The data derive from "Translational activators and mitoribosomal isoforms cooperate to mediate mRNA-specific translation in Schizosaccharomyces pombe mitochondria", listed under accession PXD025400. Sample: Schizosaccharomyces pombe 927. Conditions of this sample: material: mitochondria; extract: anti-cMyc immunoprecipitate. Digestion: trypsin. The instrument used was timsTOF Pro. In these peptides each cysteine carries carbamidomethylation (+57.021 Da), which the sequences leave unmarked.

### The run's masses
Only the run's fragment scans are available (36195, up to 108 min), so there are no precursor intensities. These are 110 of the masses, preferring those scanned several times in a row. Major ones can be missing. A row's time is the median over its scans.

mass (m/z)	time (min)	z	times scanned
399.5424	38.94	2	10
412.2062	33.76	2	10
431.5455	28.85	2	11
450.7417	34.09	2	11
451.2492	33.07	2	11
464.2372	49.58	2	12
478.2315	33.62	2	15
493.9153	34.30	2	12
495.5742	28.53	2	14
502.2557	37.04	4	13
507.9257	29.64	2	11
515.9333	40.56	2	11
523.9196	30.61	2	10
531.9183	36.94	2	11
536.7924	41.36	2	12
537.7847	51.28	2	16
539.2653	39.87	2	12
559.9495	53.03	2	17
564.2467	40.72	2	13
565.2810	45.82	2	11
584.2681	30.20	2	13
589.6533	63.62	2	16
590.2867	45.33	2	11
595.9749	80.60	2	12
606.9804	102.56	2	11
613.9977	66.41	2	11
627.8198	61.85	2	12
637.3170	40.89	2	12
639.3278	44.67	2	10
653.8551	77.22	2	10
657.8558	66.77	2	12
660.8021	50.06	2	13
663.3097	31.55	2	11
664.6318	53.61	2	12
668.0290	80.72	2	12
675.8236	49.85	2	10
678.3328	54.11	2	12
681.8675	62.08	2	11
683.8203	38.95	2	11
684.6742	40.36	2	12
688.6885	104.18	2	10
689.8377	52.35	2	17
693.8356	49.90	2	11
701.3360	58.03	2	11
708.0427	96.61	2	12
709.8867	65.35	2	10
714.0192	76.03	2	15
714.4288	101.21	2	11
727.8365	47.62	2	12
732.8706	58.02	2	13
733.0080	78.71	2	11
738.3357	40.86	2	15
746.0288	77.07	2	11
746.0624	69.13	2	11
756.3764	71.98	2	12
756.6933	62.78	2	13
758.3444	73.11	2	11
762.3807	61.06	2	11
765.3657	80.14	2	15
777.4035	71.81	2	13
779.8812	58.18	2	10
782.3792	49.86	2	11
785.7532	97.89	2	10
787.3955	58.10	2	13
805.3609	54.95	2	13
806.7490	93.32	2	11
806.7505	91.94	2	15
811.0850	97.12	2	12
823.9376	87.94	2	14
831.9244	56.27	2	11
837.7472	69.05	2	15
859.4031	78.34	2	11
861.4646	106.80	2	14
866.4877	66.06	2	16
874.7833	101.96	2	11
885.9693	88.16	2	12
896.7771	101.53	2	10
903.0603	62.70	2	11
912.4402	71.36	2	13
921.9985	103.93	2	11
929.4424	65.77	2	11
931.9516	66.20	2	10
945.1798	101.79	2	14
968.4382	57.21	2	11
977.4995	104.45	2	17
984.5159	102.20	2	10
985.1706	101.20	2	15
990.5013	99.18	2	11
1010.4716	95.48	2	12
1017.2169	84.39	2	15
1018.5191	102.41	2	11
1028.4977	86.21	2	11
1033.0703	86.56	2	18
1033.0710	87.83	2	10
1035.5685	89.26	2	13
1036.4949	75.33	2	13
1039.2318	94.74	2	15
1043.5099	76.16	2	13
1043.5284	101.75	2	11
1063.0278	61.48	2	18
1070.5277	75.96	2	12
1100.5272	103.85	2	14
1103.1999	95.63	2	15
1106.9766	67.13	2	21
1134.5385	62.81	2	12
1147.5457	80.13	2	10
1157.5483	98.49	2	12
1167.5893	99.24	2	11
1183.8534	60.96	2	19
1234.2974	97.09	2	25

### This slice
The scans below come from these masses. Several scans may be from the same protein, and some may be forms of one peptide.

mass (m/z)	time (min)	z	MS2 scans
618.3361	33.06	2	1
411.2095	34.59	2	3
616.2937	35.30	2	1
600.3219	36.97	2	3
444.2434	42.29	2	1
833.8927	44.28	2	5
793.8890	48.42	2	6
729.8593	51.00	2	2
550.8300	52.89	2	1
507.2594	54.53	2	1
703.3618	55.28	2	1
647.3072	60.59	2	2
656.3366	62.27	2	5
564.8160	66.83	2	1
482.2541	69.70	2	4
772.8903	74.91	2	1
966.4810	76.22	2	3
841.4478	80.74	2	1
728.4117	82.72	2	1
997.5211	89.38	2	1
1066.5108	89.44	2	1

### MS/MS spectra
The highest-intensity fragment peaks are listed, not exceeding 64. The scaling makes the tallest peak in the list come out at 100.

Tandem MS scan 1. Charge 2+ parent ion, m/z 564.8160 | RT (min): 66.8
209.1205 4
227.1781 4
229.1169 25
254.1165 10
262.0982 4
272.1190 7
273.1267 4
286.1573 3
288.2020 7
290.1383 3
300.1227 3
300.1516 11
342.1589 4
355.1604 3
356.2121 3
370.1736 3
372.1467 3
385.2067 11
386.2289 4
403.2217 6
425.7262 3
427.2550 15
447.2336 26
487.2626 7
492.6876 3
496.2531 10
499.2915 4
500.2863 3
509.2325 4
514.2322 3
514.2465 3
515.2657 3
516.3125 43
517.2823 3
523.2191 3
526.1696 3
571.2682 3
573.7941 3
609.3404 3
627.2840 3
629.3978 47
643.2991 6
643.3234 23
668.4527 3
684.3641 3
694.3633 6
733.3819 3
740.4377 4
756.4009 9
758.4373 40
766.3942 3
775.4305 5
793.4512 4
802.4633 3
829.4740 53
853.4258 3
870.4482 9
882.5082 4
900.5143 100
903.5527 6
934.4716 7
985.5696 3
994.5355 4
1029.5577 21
Interpretation: VEAAELLIDR
Assignment confidence: 99%
Matched peaks:
| m/z | ion |
|---|---|
| 516.3125 | y4 |
| 629.3978 | y5 |
| 758.4373 | y6 |
| 829.4740 | y7 |
| 900.5143 | y8 |
| 1029.5577 | y9 |
| 229.1169 | b2 |
| 300.1516 | b3 |
| 499.2915 | y4-NH3 |
| 740.4377 | y6-H2O |
| 882.5082 | y8-H2O |
| 385.2067 | internal-AAEL |
| 427.2550 | internal-AELL |

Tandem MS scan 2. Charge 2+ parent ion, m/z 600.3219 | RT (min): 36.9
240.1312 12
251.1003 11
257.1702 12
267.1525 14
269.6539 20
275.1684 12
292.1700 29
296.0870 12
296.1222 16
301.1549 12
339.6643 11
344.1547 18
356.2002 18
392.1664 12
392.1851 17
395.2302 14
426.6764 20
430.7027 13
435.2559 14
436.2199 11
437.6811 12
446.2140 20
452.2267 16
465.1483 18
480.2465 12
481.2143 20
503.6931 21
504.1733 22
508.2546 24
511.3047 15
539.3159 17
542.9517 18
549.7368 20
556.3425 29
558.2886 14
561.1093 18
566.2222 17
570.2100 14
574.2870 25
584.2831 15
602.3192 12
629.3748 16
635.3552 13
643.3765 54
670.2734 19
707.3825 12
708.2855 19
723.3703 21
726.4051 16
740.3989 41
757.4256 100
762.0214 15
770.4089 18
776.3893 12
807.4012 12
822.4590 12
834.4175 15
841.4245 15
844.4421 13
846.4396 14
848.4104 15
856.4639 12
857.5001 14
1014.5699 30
Interpretation: GQGTVNSPLAQK
Assignment confidence: 99%
Matched peaks:
| m/z | ion |
|---|---|
| 275.1684 | y2 |
| 556.3425 | y5 |
| 643.3765 | y6 |
| 757.4256 | y7 |
| 1014.5699 | y10 |
| 344.1547 | b4 |
| 539.3159 | y5-NH3 |
| 740.3989 | y7-NH3 |

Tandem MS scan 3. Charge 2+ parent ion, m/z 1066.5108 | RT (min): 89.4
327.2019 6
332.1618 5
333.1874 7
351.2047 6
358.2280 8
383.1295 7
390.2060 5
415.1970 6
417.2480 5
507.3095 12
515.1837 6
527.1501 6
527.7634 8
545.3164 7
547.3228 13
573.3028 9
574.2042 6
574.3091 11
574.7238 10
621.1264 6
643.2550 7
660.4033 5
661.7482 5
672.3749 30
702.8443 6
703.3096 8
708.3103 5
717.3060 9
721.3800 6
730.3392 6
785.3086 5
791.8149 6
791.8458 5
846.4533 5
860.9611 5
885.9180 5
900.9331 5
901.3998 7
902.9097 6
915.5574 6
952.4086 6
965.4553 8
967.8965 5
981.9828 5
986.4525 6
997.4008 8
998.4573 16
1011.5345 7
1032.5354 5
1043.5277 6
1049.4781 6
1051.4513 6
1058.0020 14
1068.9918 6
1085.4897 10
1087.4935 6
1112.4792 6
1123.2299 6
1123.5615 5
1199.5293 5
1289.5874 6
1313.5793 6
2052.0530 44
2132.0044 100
Interpretation: SPFLQVFNNSPDETAFYR
Assignment confidence: 90%
Matched peaks:
| m/z | ion |
|---|---|
| 901.3998 | y7 |
| 998.4573 | y8 |
| 1085.4897 | y9 |
| 1199.5293 | y10 |
| 1313.5793 | y11 |
| 900.9331 | y15++ |
| 332.1618 | b3 |
| 573.3028 | b5 |
| 672.3749 | b6 |
| 965.4553 | y16-H2O++ |
| 1058.0020 | precursor-NH3++ |
| 2132.0044 | precursor |

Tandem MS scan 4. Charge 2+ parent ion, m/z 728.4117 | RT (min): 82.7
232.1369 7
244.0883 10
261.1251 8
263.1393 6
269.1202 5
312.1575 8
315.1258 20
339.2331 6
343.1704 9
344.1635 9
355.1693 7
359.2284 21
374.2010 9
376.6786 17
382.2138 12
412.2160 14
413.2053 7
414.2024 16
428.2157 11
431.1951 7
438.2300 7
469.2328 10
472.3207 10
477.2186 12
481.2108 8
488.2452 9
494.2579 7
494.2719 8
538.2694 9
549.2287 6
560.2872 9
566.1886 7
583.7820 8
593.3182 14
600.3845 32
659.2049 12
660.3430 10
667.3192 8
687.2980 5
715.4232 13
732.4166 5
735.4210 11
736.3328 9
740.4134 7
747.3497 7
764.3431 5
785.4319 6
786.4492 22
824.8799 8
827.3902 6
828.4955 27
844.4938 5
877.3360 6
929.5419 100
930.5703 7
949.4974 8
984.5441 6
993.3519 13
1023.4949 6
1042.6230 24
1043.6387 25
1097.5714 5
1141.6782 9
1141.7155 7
Interpretation: AGGEVLTLDQLALR
Assignment confidence: 99%
Matched peaks:
| m/z | ion |
|---|---|
| 472.3207 | y4 |
| 600.3845 | y5 |
| 715.4232 | y6 |
| 828.4955 | y7 |
| 929.5419 | y8 |
| 1042.6230 | y9 |
| 1141.6782 | y10 |
| 315.1258 | b4 |
| 414.2024 | b5 |
| 1097.5714 | b11 |
| 428.2157 | internal-DQLA |

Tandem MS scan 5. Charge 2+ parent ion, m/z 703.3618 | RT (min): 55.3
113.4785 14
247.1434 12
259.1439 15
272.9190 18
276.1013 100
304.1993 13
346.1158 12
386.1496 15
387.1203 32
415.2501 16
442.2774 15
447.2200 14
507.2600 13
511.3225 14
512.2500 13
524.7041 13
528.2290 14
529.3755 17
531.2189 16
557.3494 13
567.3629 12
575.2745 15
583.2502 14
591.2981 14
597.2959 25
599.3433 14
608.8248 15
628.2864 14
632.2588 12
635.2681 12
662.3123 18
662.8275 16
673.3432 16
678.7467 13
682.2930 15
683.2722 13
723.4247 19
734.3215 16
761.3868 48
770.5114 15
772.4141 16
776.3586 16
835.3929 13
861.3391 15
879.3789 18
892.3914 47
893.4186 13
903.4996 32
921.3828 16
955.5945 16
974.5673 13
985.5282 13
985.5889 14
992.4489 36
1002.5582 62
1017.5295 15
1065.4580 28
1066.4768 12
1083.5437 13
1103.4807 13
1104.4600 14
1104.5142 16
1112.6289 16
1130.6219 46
Interpretation: TTVIVGTVTDDER
Assignment confidence: 90%
Matched peaks:
| m/z | ion |
|---|---|
| 635.2681 | y5 |
| 734.3215 | y6 |
| 892.3914 | y8 |
| 415.2501 | b4 |

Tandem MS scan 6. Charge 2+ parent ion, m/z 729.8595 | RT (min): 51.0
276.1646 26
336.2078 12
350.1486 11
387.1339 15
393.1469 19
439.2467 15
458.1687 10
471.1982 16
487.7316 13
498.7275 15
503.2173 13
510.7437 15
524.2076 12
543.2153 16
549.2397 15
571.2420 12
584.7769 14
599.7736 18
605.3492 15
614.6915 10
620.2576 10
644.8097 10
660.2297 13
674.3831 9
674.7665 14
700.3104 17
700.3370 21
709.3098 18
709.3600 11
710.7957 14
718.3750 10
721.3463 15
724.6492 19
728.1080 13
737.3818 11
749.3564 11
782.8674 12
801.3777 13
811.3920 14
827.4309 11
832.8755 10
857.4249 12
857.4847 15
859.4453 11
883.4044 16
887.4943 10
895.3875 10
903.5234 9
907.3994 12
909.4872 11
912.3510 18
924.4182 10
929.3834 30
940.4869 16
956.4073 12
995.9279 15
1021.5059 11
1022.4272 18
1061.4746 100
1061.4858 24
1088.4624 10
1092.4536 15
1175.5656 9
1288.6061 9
Interpretation: AVLNPYCHIDTR
Assignment confidence: 90%
Matched peaks:
| m/z | ion |
|---|---|
| 276.1646 | y2 |
| 801.3777 | y6 |
| 1061.4858 | y8 |
| 1288.6061 | y10 |
| 644.8097 | y10++ |
| 721.3463 | precursor-NH3++ |

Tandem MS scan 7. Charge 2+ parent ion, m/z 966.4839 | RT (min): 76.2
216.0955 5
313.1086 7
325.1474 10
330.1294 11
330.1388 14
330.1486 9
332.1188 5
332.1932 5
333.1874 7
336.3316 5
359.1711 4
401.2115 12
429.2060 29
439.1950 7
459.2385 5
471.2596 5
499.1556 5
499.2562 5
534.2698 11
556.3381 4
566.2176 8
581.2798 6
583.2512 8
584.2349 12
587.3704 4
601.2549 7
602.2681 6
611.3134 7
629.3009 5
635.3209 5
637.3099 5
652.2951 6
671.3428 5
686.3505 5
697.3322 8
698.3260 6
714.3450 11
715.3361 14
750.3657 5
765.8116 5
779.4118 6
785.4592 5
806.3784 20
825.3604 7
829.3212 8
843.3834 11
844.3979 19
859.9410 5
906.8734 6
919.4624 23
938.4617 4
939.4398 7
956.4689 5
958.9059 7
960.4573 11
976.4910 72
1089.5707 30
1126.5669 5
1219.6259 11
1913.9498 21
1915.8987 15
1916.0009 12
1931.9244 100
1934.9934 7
Interpretation: SQNVGDIEIGLGNTNSWK
Assignment confidence: 99%
Matched peaks:
| m/z | ion |
|---|---|
| 333.1874 | y2 |
| 534.2698 | y4 |
| 635.3209 | y5 |
| 806.3784 | y7 |
| 919.4624 | y8 |
| 976.4910 | y9 |
| 1089.5707 | y10 |
| 216.0955 | b2 |
| 330.1388 | b3 |
| 429.2060 | b4 |
| 601.2549 | b6 |
| 714.3450 | b7 |
| 843.3834 | b8 |
| 956.4689 | b9 |
| 1126.5669 | b11 |
| 313.1086 | b3-NH3 |
| 583.2512 | b6-H2O |
| 584.2349 | b6-NH3 |
| 825.3604 | b8-H2O |
| 938.4617 | b9-H2O |
| 939.4398 | b9-NH3 |
| 401.2115 | a4 |
| 686.3505 | a7 |

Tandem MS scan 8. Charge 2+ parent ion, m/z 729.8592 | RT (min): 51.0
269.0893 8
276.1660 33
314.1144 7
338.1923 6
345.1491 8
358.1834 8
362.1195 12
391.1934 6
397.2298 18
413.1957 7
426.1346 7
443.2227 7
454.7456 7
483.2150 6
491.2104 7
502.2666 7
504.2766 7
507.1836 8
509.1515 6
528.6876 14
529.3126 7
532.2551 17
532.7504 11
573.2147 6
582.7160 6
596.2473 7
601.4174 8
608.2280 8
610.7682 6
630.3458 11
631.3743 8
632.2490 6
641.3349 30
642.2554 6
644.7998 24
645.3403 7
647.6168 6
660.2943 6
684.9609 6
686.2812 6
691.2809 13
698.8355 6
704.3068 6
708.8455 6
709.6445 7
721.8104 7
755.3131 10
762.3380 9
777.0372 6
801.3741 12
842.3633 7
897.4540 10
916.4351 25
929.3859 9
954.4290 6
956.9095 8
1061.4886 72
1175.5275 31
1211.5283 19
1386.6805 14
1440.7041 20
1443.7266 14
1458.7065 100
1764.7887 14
Same precursor as scan 6 and at about the same time. Shared peaks include that scan's y2, y6, y8 and y10++.
Interpretation: AVLNPYCHIDTR
Assignment confidence: 99%
Matched peaks:
| m/z | ion |
|---|---|
| 276.1660 | y2 |
| 391.1934 | y3 |
| 504.2766 | y4 |
| 641.3349 | y5 |
| 801.3741 | y6 |
| 1061.4886 | y8 |
| 1175.5275 | y9 |
| 644.7998 | y10++ |
| 1458.7065 | precursor |

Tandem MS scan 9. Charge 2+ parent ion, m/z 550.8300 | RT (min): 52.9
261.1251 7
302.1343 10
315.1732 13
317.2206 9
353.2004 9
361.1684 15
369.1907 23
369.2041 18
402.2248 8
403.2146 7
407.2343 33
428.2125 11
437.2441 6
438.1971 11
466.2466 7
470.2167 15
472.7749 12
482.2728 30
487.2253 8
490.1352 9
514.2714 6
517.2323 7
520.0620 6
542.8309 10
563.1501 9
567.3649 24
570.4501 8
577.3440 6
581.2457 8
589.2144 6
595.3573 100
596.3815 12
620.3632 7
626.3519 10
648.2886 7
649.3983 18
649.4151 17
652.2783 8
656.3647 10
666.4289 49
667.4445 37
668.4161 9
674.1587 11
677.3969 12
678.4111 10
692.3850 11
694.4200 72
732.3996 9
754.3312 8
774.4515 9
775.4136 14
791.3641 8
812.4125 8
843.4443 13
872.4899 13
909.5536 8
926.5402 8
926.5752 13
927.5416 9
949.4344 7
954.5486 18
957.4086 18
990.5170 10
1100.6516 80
Interpretation: RPDLIVPYK
Assignment confidence: 99%
Matched peaks:
| m/z | ion |
|---|---|
| 407.2343 | y3 |
| 472.7749 | y8++ |
| 369.1907 | b3 |
| 482.2728 | b4 |
| 595.3573 | b5 |
| 694.4200 | b6 |
| 954.5486 | b8 |
| 926.5402 | y8-H2O |
| 577.3440 | b5-H2O |
| 677.3969 | b6-NH3 |
| 774.4515 | b7-NH3 |
| 567.3649 | a5 |
| 666.4289 | a6 |
| 1100.6516 | precursor |

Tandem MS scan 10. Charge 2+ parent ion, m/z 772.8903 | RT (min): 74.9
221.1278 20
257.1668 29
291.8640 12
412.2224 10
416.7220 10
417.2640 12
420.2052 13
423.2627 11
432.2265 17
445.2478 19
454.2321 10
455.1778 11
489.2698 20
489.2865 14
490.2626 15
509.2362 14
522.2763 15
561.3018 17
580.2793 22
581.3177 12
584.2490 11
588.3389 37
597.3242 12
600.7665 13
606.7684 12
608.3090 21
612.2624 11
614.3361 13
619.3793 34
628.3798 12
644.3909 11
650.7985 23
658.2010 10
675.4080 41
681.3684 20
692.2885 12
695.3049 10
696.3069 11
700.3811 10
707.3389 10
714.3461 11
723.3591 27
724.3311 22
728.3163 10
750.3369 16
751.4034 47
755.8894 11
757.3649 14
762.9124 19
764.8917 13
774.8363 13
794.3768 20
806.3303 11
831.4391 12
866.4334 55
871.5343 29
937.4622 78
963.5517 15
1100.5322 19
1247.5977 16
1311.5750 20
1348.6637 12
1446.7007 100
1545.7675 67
Interpretation: VPTFYADYVNEVK
Assignment confidence: 99%
Matched peaks:
| m/z | ion |
|---|---|
| 489.2698 | y4 |
| 588.3389 | y5 |
| 751.4034 | y6 |
| 866.4334 | y7 |
| 937.4622 | y8 |
| 1100.5322 | y9 |
| 1247.5977 | y10 |
| 1348.6637 | y11 |
| 723.3591 | y12++ |
| 445.2478 | b4 |
| 608.3090 | b5 |
| 794.3768 | b7 |
| 714.3461 | y12-H2O++ |
| 580.2793 | internal-PTFYA |
| 695.3049 | internal-PTFYAD |

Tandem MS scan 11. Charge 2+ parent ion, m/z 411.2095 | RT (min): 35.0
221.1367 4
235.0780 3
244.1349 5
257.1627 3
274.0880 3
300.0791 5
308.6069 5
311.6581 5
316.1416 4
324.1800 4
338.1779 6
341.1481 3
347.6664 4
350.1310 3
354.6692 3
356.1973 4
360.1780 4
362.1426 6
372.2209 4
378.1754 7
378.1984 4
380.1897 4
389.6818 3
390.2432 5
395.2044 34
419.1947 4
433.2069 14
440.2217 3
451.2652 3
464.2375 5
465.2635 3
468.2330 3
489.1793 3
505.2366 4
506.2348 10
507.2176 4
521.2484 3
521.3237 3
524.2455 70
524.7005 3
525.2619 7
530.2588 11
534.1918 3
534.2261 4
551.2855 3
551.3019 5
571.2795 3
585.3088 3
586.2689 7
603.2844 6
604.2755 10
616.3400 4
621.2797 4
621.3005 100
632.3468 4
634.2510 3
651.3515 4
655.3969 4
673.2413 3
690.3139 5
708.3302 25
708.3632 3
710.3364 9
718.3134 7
Interpretation: LSPEGYR
Assignment confidence: 99%
Matched peaks:
| m/z | ion |
|---|---|
| 338.1779 | y2 |
| 395.2044 | y3 |
| 524.2455 | y4 |
| 621.3005 | y5 |
| 708.3302 | y6 |
| 354.6692 | y6++ |
| 378.1754 | y3-NH3 |
| 506.2348 | y4-H2O |
| 507.2176 | y4-NH3 |
| 603.2844 | y5-H2O |
| 604.2755 | y5-NH3 |
| 690.3139 | y6-H2O |

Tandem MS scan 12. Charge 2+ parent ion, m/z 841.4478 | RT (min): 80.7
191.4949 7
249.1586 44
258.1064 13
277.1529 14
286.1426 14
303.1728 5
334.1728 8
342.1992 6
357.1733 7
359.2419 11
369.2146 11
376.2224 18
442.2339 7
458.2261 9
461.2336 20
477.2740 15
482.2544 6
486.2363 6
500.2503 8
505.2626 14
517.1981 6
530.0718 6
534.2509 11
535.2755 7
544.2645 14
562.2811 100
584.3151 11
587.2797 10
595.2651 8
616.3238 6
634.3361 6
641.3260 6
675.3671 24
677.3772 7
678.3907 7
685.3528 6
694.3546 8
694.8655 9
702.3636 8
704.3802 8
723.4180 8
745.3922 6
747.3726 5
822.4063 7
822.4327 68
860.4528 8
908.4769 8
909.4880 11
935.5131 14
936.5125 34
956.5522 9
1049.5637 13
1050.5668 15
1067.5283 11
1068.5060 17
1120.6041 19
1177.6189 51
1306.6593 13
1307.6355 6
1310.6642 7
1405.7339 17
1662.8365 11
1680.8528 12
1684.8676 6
Interpretation: YLVEGANLFITQDAK
Assignment confidence: 99%
Matched peaks:
| m/z | ion |
|---|---|
| 461.2336 | y4 |
| 675.3671 | y6 |
| 822.4327 | y7 |
| 935.5131 | y8 |
| 1049.5637 | y9 |
| 1177.6189 | y11 |
| 1306.6593 | y12 |
| 1405.7339 | y13 |
| 277.1529 | b2 |
| 376.2224 | b3 |
| 505.2626 | b4 |
| 562.2811 | b5 |
| 747.3726 | b7 |
| 860.4528 | b8 |
| 1120.6041 | b10 |
| 544.2645 | y5-H2O |
| 694.3546 | y13-H2O++ |
| 694.8655 | y13-NH3++ |
| 249.1586 | a2 |
| 342.1992 | internal-LVE |
| 357.1733 | internal-VEGA |
| 458.2261 | internal-ITQD |
| 1050.5668 | y9 iso1 |
Further peaks fit a co-eluting peptide: AADLAGLCGEYSLAIR (2+), giving b3 258.1064, y3 359.2419, y8 908.4769, y9 1068.5060

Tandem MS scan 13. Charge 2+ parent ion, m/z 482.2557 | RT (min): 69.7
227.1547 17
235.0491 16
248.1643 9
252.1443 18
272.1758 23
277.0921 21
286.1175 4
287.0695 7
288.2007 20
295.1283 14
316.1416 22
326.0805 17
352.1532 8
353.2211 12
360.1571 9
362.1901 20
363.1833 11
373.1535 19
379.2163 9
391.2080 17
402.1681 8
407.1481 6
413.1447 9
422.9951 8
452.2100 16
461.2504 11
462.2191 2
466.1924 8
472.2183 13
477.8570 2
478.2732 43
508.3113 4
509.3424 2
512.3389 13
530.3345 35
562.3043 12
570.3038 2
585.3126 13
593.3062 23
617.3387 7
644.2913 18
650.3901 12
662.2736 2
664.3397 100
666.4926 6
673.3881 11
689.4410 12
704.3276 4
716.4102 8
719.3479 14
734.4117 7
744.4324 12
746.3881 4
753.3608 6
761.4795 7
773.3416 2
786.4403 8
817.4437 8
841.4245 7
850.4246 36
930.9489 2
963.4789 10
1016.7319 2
Interpretation: LWADVGFR
Assignment confidence: 99%
Matched peaks:
| m/z | ion |
|---|---|
| 379.2163 | y3 |
| 478.2732 | y4 |
| 593.3062 | y5 |
| 664.3397 | y6 |
| 850.4246 | y7 |
| 585.3126 | b5 |
| 461.2504 | y4-NH3 |
| 272.1758 | a2 |
| 373.1535 | internal-WAD |
| 472.2183 | internal-WADV |

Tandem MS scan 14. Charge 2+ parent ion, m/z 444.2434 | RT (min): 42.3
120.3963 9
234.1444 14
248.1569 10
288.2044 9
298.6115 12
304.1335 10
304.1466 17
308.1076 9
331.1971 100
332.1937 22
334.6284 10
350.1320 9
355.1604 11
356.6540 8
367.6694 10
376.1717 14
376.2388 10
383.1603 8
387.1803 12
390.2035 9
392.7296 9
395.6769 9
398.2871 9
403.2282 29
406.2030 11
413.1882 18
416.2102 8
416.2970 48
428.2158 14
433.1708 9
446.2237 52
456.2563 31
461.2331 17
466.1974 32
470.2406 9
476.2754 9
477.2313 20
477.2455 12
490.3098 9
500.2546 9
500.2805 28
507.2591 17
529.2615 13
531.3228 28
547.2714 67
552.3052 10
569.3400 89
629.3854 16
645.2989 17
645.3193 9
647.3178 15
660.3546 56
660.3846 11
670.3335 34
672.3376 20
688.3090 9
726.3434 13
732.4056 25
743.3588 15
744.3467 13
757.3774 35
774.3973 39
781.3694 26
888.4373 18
Interpretation: LNITDPSK
Assignment confidence: 99%
Matched peaks:
| m/z | ion |
|---|---|
| 234.1444 | y2 |
| 331.1971 | y3 |
| 446.2237 | y4 |
| 547.2714 | y5 |
| 660.3546 | y6 |
| 774.3973 | y7 |
| 428.2158 | y4-H2O |
| 529.2615 | y5-H2O |
| 757.3774 | y7-NH3 |

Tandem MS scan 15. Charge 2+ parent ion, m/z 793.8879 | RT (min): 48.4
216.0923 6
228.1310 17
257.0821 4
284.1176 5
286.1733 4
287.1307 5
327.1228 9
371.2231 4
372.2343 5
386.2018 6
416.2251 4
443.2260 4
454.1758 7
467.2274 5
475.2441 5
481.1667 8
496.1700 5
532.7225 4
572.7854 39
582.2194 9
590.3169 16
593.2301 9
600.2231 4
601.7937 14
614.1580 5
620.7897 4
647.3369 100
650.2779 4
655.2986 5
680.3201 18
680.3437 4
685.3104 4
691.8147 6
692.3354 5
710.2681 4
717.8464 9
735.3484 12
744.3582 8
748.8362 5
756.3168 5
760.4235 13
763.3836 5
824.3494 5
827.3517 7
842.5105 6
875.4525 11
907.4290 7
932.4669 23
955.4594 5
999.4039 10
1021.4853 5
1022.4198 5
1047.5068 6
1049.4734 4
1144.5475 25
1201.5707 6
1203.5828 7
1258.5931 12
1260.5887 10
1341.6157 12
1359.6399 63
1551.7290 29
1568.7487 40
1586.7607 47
Interpretation: VQTGGPDGDLGSNEIK
Assignment confidence: 99%
Matched peaks:
| m/z | ion |
|---|---|
| 590.3169 | y5 |
| 647.3369 | y6 |
| 760.4235 | y7 |
| 875.4525 | y8 |
| 932.4669 | y9 |
| 1047.5068 | y10 |
| 1144.5475 | y11 |
| 572.7854 | y11++ |
| 1201.5707 | y12 |
| 1258.5931 | y13 |
| 1359.6399 | y14 |
| 680.3201 | y14++ |
| 744.3582 | y15++ |
| 228.1310 | b2 |
| 386.2018 | b4 |
| 443.2260 | b5 |
| 655.2986 | b7 |
| 827.3517 | b9 |
| 371.2231 | y3-H2O |
| 620.7897 | y13-H2O++ |
| 1341.6157 | y14-H2O |
| 735.3484 | y15-H2O++ |
| 1586.7607 | precursor |

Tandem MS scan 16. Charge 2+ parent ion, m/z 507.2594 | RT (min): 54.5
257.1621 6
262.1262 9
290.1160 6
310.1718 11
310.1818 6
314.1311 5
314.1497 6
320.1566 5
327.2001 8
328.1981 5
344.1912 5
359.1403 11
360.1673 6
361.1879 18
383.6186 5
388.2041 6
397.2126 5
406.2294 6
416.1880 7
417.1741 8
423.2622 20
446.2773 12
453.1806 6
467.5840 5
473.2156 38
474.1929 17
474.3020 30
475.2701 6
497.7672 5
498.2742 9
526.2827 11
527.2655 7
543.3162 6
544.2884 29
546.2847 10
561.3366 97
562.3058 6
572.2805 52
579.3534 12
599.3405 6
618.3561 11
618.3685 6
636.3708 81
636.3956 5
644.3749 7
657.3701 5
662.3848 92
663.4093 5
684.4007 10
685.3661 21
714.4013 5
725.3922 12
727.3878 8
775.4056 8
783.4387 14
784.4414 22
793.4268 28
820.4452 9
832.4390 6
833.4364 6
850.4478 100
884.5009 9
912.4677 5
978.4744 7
Interpretation: YGMTSLSVR
Assignment confidence: 99%
Matched peaks:
| m/z | ion |
|---|---|
| 474.3020 | y4 |
| 561.3366 | y5 |
| 662.3848 | y6 |
| 793.4268 | y7 |
| 397.2126 | y7++ |
| 850.4478 | y8 |
| 453.1806 | b4 |
| 257.1621 | y2-NH3 |
| 344.1912 | y3-NH3 |
| 644.3749 | y6-H2O |
| 832.4390 | y8-H2O |
| 290.1160 | internal-GMT |
| 833.4364 | y8-H2O iso1 |

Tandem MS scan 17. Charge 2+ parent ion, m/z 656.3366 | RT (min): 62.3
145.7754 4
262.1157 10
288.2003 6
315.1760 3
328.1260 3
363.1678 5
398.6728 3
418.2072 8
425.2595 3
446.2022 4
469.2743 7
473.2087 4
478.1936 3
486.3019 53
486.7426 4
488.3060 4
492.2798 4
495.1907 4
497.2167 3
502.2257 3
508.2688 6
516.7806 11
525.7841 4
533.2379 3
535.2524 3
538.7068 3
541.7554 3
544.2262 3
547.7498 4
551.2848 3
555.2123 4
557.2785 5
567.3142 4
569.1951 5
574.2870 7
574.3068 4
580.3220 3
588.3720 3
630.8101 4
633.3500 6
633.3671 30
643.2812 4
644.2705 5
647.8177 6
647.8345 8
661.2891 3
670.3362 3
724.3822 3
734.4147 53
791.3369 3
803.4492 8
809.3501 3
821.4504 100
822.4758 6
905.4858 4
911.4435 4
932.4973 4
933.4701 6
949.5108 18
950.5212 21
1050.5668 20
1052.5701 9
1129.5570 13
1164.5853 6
Interpretation: FNTQSTFPTIR
Assignment confidence: 99%
Matched peaks:
| m/z | ion |
|---|---|
| 288.2003 | y2 |
| 486.3019 | y4 |
| 633.3671 | y5 |
| 734.4147 | y6 |
| 821.4504 | y7 |
| 949.5108 | y8 |
| 1050.5668 | y9 |
| 525.7841 | y9++ |
| 1164.5853 | y10 |
| 262.1157 | b2 |
| 363.1678 | b3 |
| 469.2743 | y4-NH3 |
| 803.4492 | y7-H2O |
| 932.4973 | y8-NH3 |
| 516.7806 | y9-H2O++ |
| 574.2870 | y10-NH3++ |
| 473.2087 | b4-H2O |
| 661.2891 | b6-H2O |
| 809.3501 | b7-NH3 |
| 647.8177 | precursor-NH3++ |
| 950.5212 | y8 iso1 |

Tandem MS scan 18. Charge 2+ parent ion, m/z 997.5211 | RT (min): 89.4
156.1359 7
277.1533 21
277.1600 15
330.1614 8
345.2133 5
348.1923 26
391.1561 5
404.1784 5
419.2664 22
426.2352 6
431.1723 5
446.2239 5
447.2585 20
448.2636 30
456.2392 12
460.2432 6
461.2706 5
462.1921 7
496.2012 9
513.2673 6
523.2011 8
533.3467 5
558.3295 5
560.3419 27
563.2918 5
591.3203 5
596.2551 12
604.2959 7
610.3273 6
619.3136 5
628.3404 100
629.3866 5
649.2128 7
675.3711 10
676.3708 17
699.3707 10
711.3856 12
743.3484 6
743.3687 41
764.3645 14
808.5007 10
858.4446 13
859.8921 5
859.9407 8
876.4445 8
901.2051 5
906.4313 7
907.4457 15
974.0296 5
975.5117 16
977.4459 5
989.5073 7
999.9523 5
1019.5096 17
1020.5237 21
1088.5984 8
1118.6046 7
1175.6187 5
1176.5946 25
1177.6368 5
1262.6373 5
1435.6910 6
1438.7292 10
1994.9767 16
Interpretation: YIAVIDGSGVLYDPAGLDR
Assignment confidence: 99%
Matched peaks:
| m/z | ion |
|---|---|
| 628.3404 | y6 |
| 743.3687 | y7 |
| 906.4313 | y8 |
| 1019.5096 | y9 |
| 1175.6187 | y11 |
| 1262.6373 | y12 |
| 277.1533 | b2 |
| 348.1923 | b3 |
| 447.2585 | b4 |
| 560.3419 | b5 |
| 675.3711 | b6 |
| 876.4445 | b9 |
| 975.5117 | b10 |
| 1088.5984 | b11 |
| 610.3273 | y6-H2O |
| 858.4446 | b9-H2O |
| 419.2664 | a4 |

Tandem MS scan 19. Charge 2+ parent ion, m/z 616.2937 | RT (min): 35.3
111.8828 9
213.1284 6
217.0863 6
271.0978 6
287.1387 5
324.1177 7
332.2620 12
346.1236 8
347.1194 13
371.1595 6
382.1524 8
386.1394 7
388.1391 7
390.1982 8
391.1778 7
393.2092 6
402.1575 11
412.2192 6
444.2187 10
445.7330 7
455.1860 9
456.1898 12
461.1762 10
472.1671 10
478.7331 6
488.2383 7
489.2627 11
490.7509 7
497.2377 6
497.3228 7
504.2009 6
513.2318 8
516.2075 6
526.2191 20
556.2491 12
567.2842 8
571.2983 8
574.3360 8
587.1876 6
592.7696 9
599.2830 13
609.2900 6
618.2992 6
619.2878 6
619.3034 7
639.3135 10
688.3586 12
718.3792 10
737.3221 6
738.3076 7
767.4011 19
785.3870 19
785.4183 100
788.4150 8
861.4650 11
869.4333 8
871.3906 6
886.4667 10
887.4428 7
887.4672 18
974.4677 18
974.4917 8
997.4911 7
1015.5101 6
Interpretation: SEETPNENALK
Assignment confidence: 90%
Matched peaks:
| m/z | ion |
|---|---|
| 688.3586 | y6 |
| 785.4183 | y7 |
| 393.2092 | y7++ |
| 886.4667 | y8 |
| 1015.5101 | y9 |
| 346.1236 | b3 |
| 767.4011 | y7-H2O |
| 869.4333 | y8-NH3 |
| 997.4911 | y9-H2O |
| 526.2191 | b5-H2O |
| 455.1860 | internal-PNEN |
| 639.3135 | internal-PNENAL |

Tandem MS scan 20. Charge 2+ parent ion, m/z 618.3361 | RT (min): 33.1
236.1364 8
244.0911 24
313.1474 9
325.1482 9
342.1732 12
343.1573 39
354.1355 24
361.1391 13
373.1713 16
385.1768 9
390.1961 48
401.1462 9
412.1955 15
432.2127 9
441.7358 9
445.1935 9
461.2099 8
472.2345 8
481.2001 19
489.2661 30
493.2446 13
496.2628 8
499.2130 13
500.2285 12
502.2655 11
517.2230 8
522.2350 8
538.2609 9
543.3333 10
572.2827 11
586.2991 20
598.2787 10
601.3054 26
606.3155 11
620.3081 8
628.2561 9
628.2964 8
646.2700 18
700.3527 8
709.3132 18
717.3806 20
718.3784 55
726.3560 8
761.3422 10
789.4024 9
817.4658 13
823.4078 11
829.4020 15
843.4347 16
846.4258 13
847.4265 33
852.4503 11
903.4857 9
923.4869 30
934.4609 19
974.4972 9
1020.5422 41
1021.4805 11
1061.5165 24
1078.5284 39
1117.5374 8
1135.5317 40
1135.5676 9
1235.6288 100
Interpretation: SKPASENVYLK
Assignment confidence: 65%
Matched peaks:
| m/z | ion |
|---|---|
| 852.4503 | y7 |
| 923.4869 | y8 |
| 1020.5422 | y9 |
| 236.1364 | b5++ |
| 502.2655 | y9-NH3++ |
Further peaks fit a co-eluting peptide: VGGSSEVEVNEK (2+), giving y3 390.1961, y4 489.2661, b6 517.2230, y6 717.3806, y7 846.4258

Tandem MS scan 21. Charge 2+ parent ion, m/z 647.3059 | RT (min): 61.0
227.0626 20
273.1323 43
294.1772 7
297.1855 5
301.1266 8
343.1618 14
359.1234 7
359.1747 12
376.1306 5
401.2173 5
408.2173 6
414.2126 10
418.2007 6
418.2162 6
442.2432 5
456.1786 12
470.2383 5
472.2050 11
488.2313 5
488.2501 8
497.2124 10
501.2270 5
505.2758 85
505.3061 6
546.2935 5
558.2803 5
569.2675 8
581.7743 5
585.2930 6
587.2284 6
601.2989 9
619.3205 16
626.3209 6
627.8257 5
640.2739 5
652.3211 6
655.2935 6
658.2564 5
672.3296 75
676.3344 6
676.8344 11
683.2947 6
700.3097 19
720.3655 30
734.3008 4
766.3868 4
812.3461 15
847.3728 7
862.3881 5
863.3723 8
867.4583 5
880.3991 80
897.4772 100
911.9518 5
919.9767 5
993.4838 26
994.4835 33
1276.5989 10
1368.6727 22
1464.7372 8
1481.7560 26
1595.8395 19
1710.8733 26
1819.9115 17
Interpretation: NWICTNPNFK
Assignment confidence: 99%
Matched peaks:
| m/z | ion |
|---|---|
| 294.1772 | y2 |
| 408.2173 | y3 |
| 505.2758 | y4 |
| 619.3205 | y5 |
| 720.3655 | y6 |
| 880.3991 | y7 |
| 993.4838 | y8 |
| 301.1266 | b2 |
| 414.2126 | b3 |
| 488.2501 | y4-NH3 |
| 862.3881 | y7-H2O |
| 863.3723 | y7-NH3 |
| 488.2313 | y8-H2O++ |
| 581.7743 | y9-NH3++ |
| 658.2564 | b5-NH3 |
| 273.1323 | a2 |
| 376.1306 | internal-CTN |

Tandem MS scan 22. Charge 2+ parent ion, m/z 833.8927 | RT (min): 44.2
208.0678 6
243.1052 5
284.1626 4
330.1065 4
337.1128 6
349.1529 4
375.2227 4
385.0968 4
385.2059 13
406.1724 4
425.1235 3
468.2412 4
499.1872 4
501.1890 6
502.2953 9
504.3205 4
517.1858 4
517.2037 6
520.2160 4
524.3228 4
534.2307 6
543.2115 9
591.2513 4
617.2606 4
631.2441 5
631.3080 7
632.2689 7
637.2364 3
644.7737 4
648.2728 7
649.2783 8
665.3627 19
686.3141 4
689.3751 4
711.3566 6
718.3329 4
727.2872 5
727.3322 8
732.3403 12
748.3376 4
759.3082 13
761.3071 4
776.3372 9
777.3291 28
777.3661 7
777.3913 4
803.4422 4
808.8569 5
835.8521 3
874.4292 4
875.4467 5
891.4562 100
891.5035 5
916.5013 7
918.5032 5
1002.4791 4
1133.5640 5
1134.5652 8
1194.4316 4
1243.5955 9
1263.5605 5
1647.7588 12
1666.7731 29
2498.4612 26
Interpretation: NAGYQNQPEYQNLK
Assignment confidence: 99%
Matched peaks:
| m/z | ion |
|---|---|
| 502.2953 | y4 |
| 665.3627 | y5 |
| 891.4562 | y7 |
| 1133.5640 | y9 |
| 631.3080 | y10++ |
| 243.1052 | b3 |
| 406.1724 | b4 |
| 534.2307 | b5 |
| 648.2728 | b6 |
| 776.3372 | b7 |
| 777.3661 | y6-NH3 |
| 874.4292 | y7-NH3 |
| 1002.4791 | y8-NH3 |
| 1243.5955 | y10-H2O |
| 732.3403 | y12-H2O++ |
| 517.2037 | b5-NH3 |
| 631.2441 | b6-NH3 |
| 759.3082 | b7-NH3 |
| 748.3376 | a7 |
| 1666.7731 | precursor |
| 349.1529 | internal-GYQ |
| 632.2689 | internal-PEYQN |

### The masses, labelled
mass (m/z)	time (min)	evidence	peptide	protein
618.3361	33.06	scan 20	SKPASENVYLK (uncertain)	rpl1802 (or a close relative), if the peptide is right
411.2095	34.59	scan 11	LSPEGYR	gdh2
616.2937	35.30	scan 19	SEETPNENALK	SPBC1709.19c
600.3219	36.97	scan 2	GQGTVNSPLAQK	SPBC1709.19c
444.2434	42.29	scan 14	LNITDPSK	gdh2
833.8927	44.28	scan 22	NAGYQNQPEYQNLK	sec231
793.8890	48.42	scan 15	VQTGGPDGDLGSNEIK	gdh2
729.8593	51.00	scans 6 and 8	AVLNPYCHIDTR	sec231
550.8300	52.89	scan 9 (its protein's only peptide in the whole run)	RPDLIVPYK	SPAC18B11.08c (rests on one peptide)
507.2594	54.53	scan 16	YGMTSLSVR	gdh2
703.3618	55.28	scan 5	TTVIVGTVTDDER	rpl1802
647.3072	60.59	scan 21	NWICTNPNFK	SPAC29A4.17c
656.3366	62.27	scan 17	FNTQSTFPTIR	SPAC29A4.17c
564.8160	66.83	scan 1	VEAAELLIDR	sec231
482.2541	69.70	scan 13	LWADVGFR	gdh2
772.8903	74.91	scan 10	VPTFYADYVNEVK	gdh2
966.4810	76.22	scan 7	SQNVGDIEIGLGNTNSWK	sec231
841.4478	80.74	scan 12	YLVEGANLFITQDAK	gdh2
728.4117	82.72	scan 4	AGGEVLTLDQLALR	rpl1802 (or a close relative)
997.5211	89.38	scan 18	YIAVIDGSGVLYDPAGLDR	gdh2
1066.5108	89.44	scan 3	SPFLQVFNNSPDETAFYR	sec231

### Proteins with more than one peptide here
- Scans 1, 3, 6, 7, 8 and 22: 5 peptides of Protein transport protein sec23-1 (sec231, O74873). These scans cover residues 62-73, 426-443, 581-598, 664-677 and 685-694 of its 759 residues.
- Scans 2 and 19: 2 peptides of NifU-like protein C1709.19c (SPBC1709.19c, Q9UUB8). These scans cover residues 47-57 and 77-88 of its 260 residues.
- Scans 4 and 5: 2 peptides of Large ribosomal subunit protein eL18B (rpl1802, Q8TFH1). These scans cover residues 81-93 and 118-131 of its 187 residues. 1 of the peptides could also come from a close relative. Scan 20 may belong here too.
- Scans 10, 11, 12, 13, 14, 15, 16 and 18: 8 peptides of Probable NAD-specific glutamate dehydrogenase (gdh2, Q9USN5). These scans cover residues 746-754, 764-771, 775-790, 796-814, 835-841, 905-919, 969-981 and 1030-1037 of its 1106 residues.
- Scans 17 and 21: 2 peptides of Uncharacterized protein C29A4.17c (SPAC29A4.17c, O14020). These scans cover residues 113-133 of its 147 residues.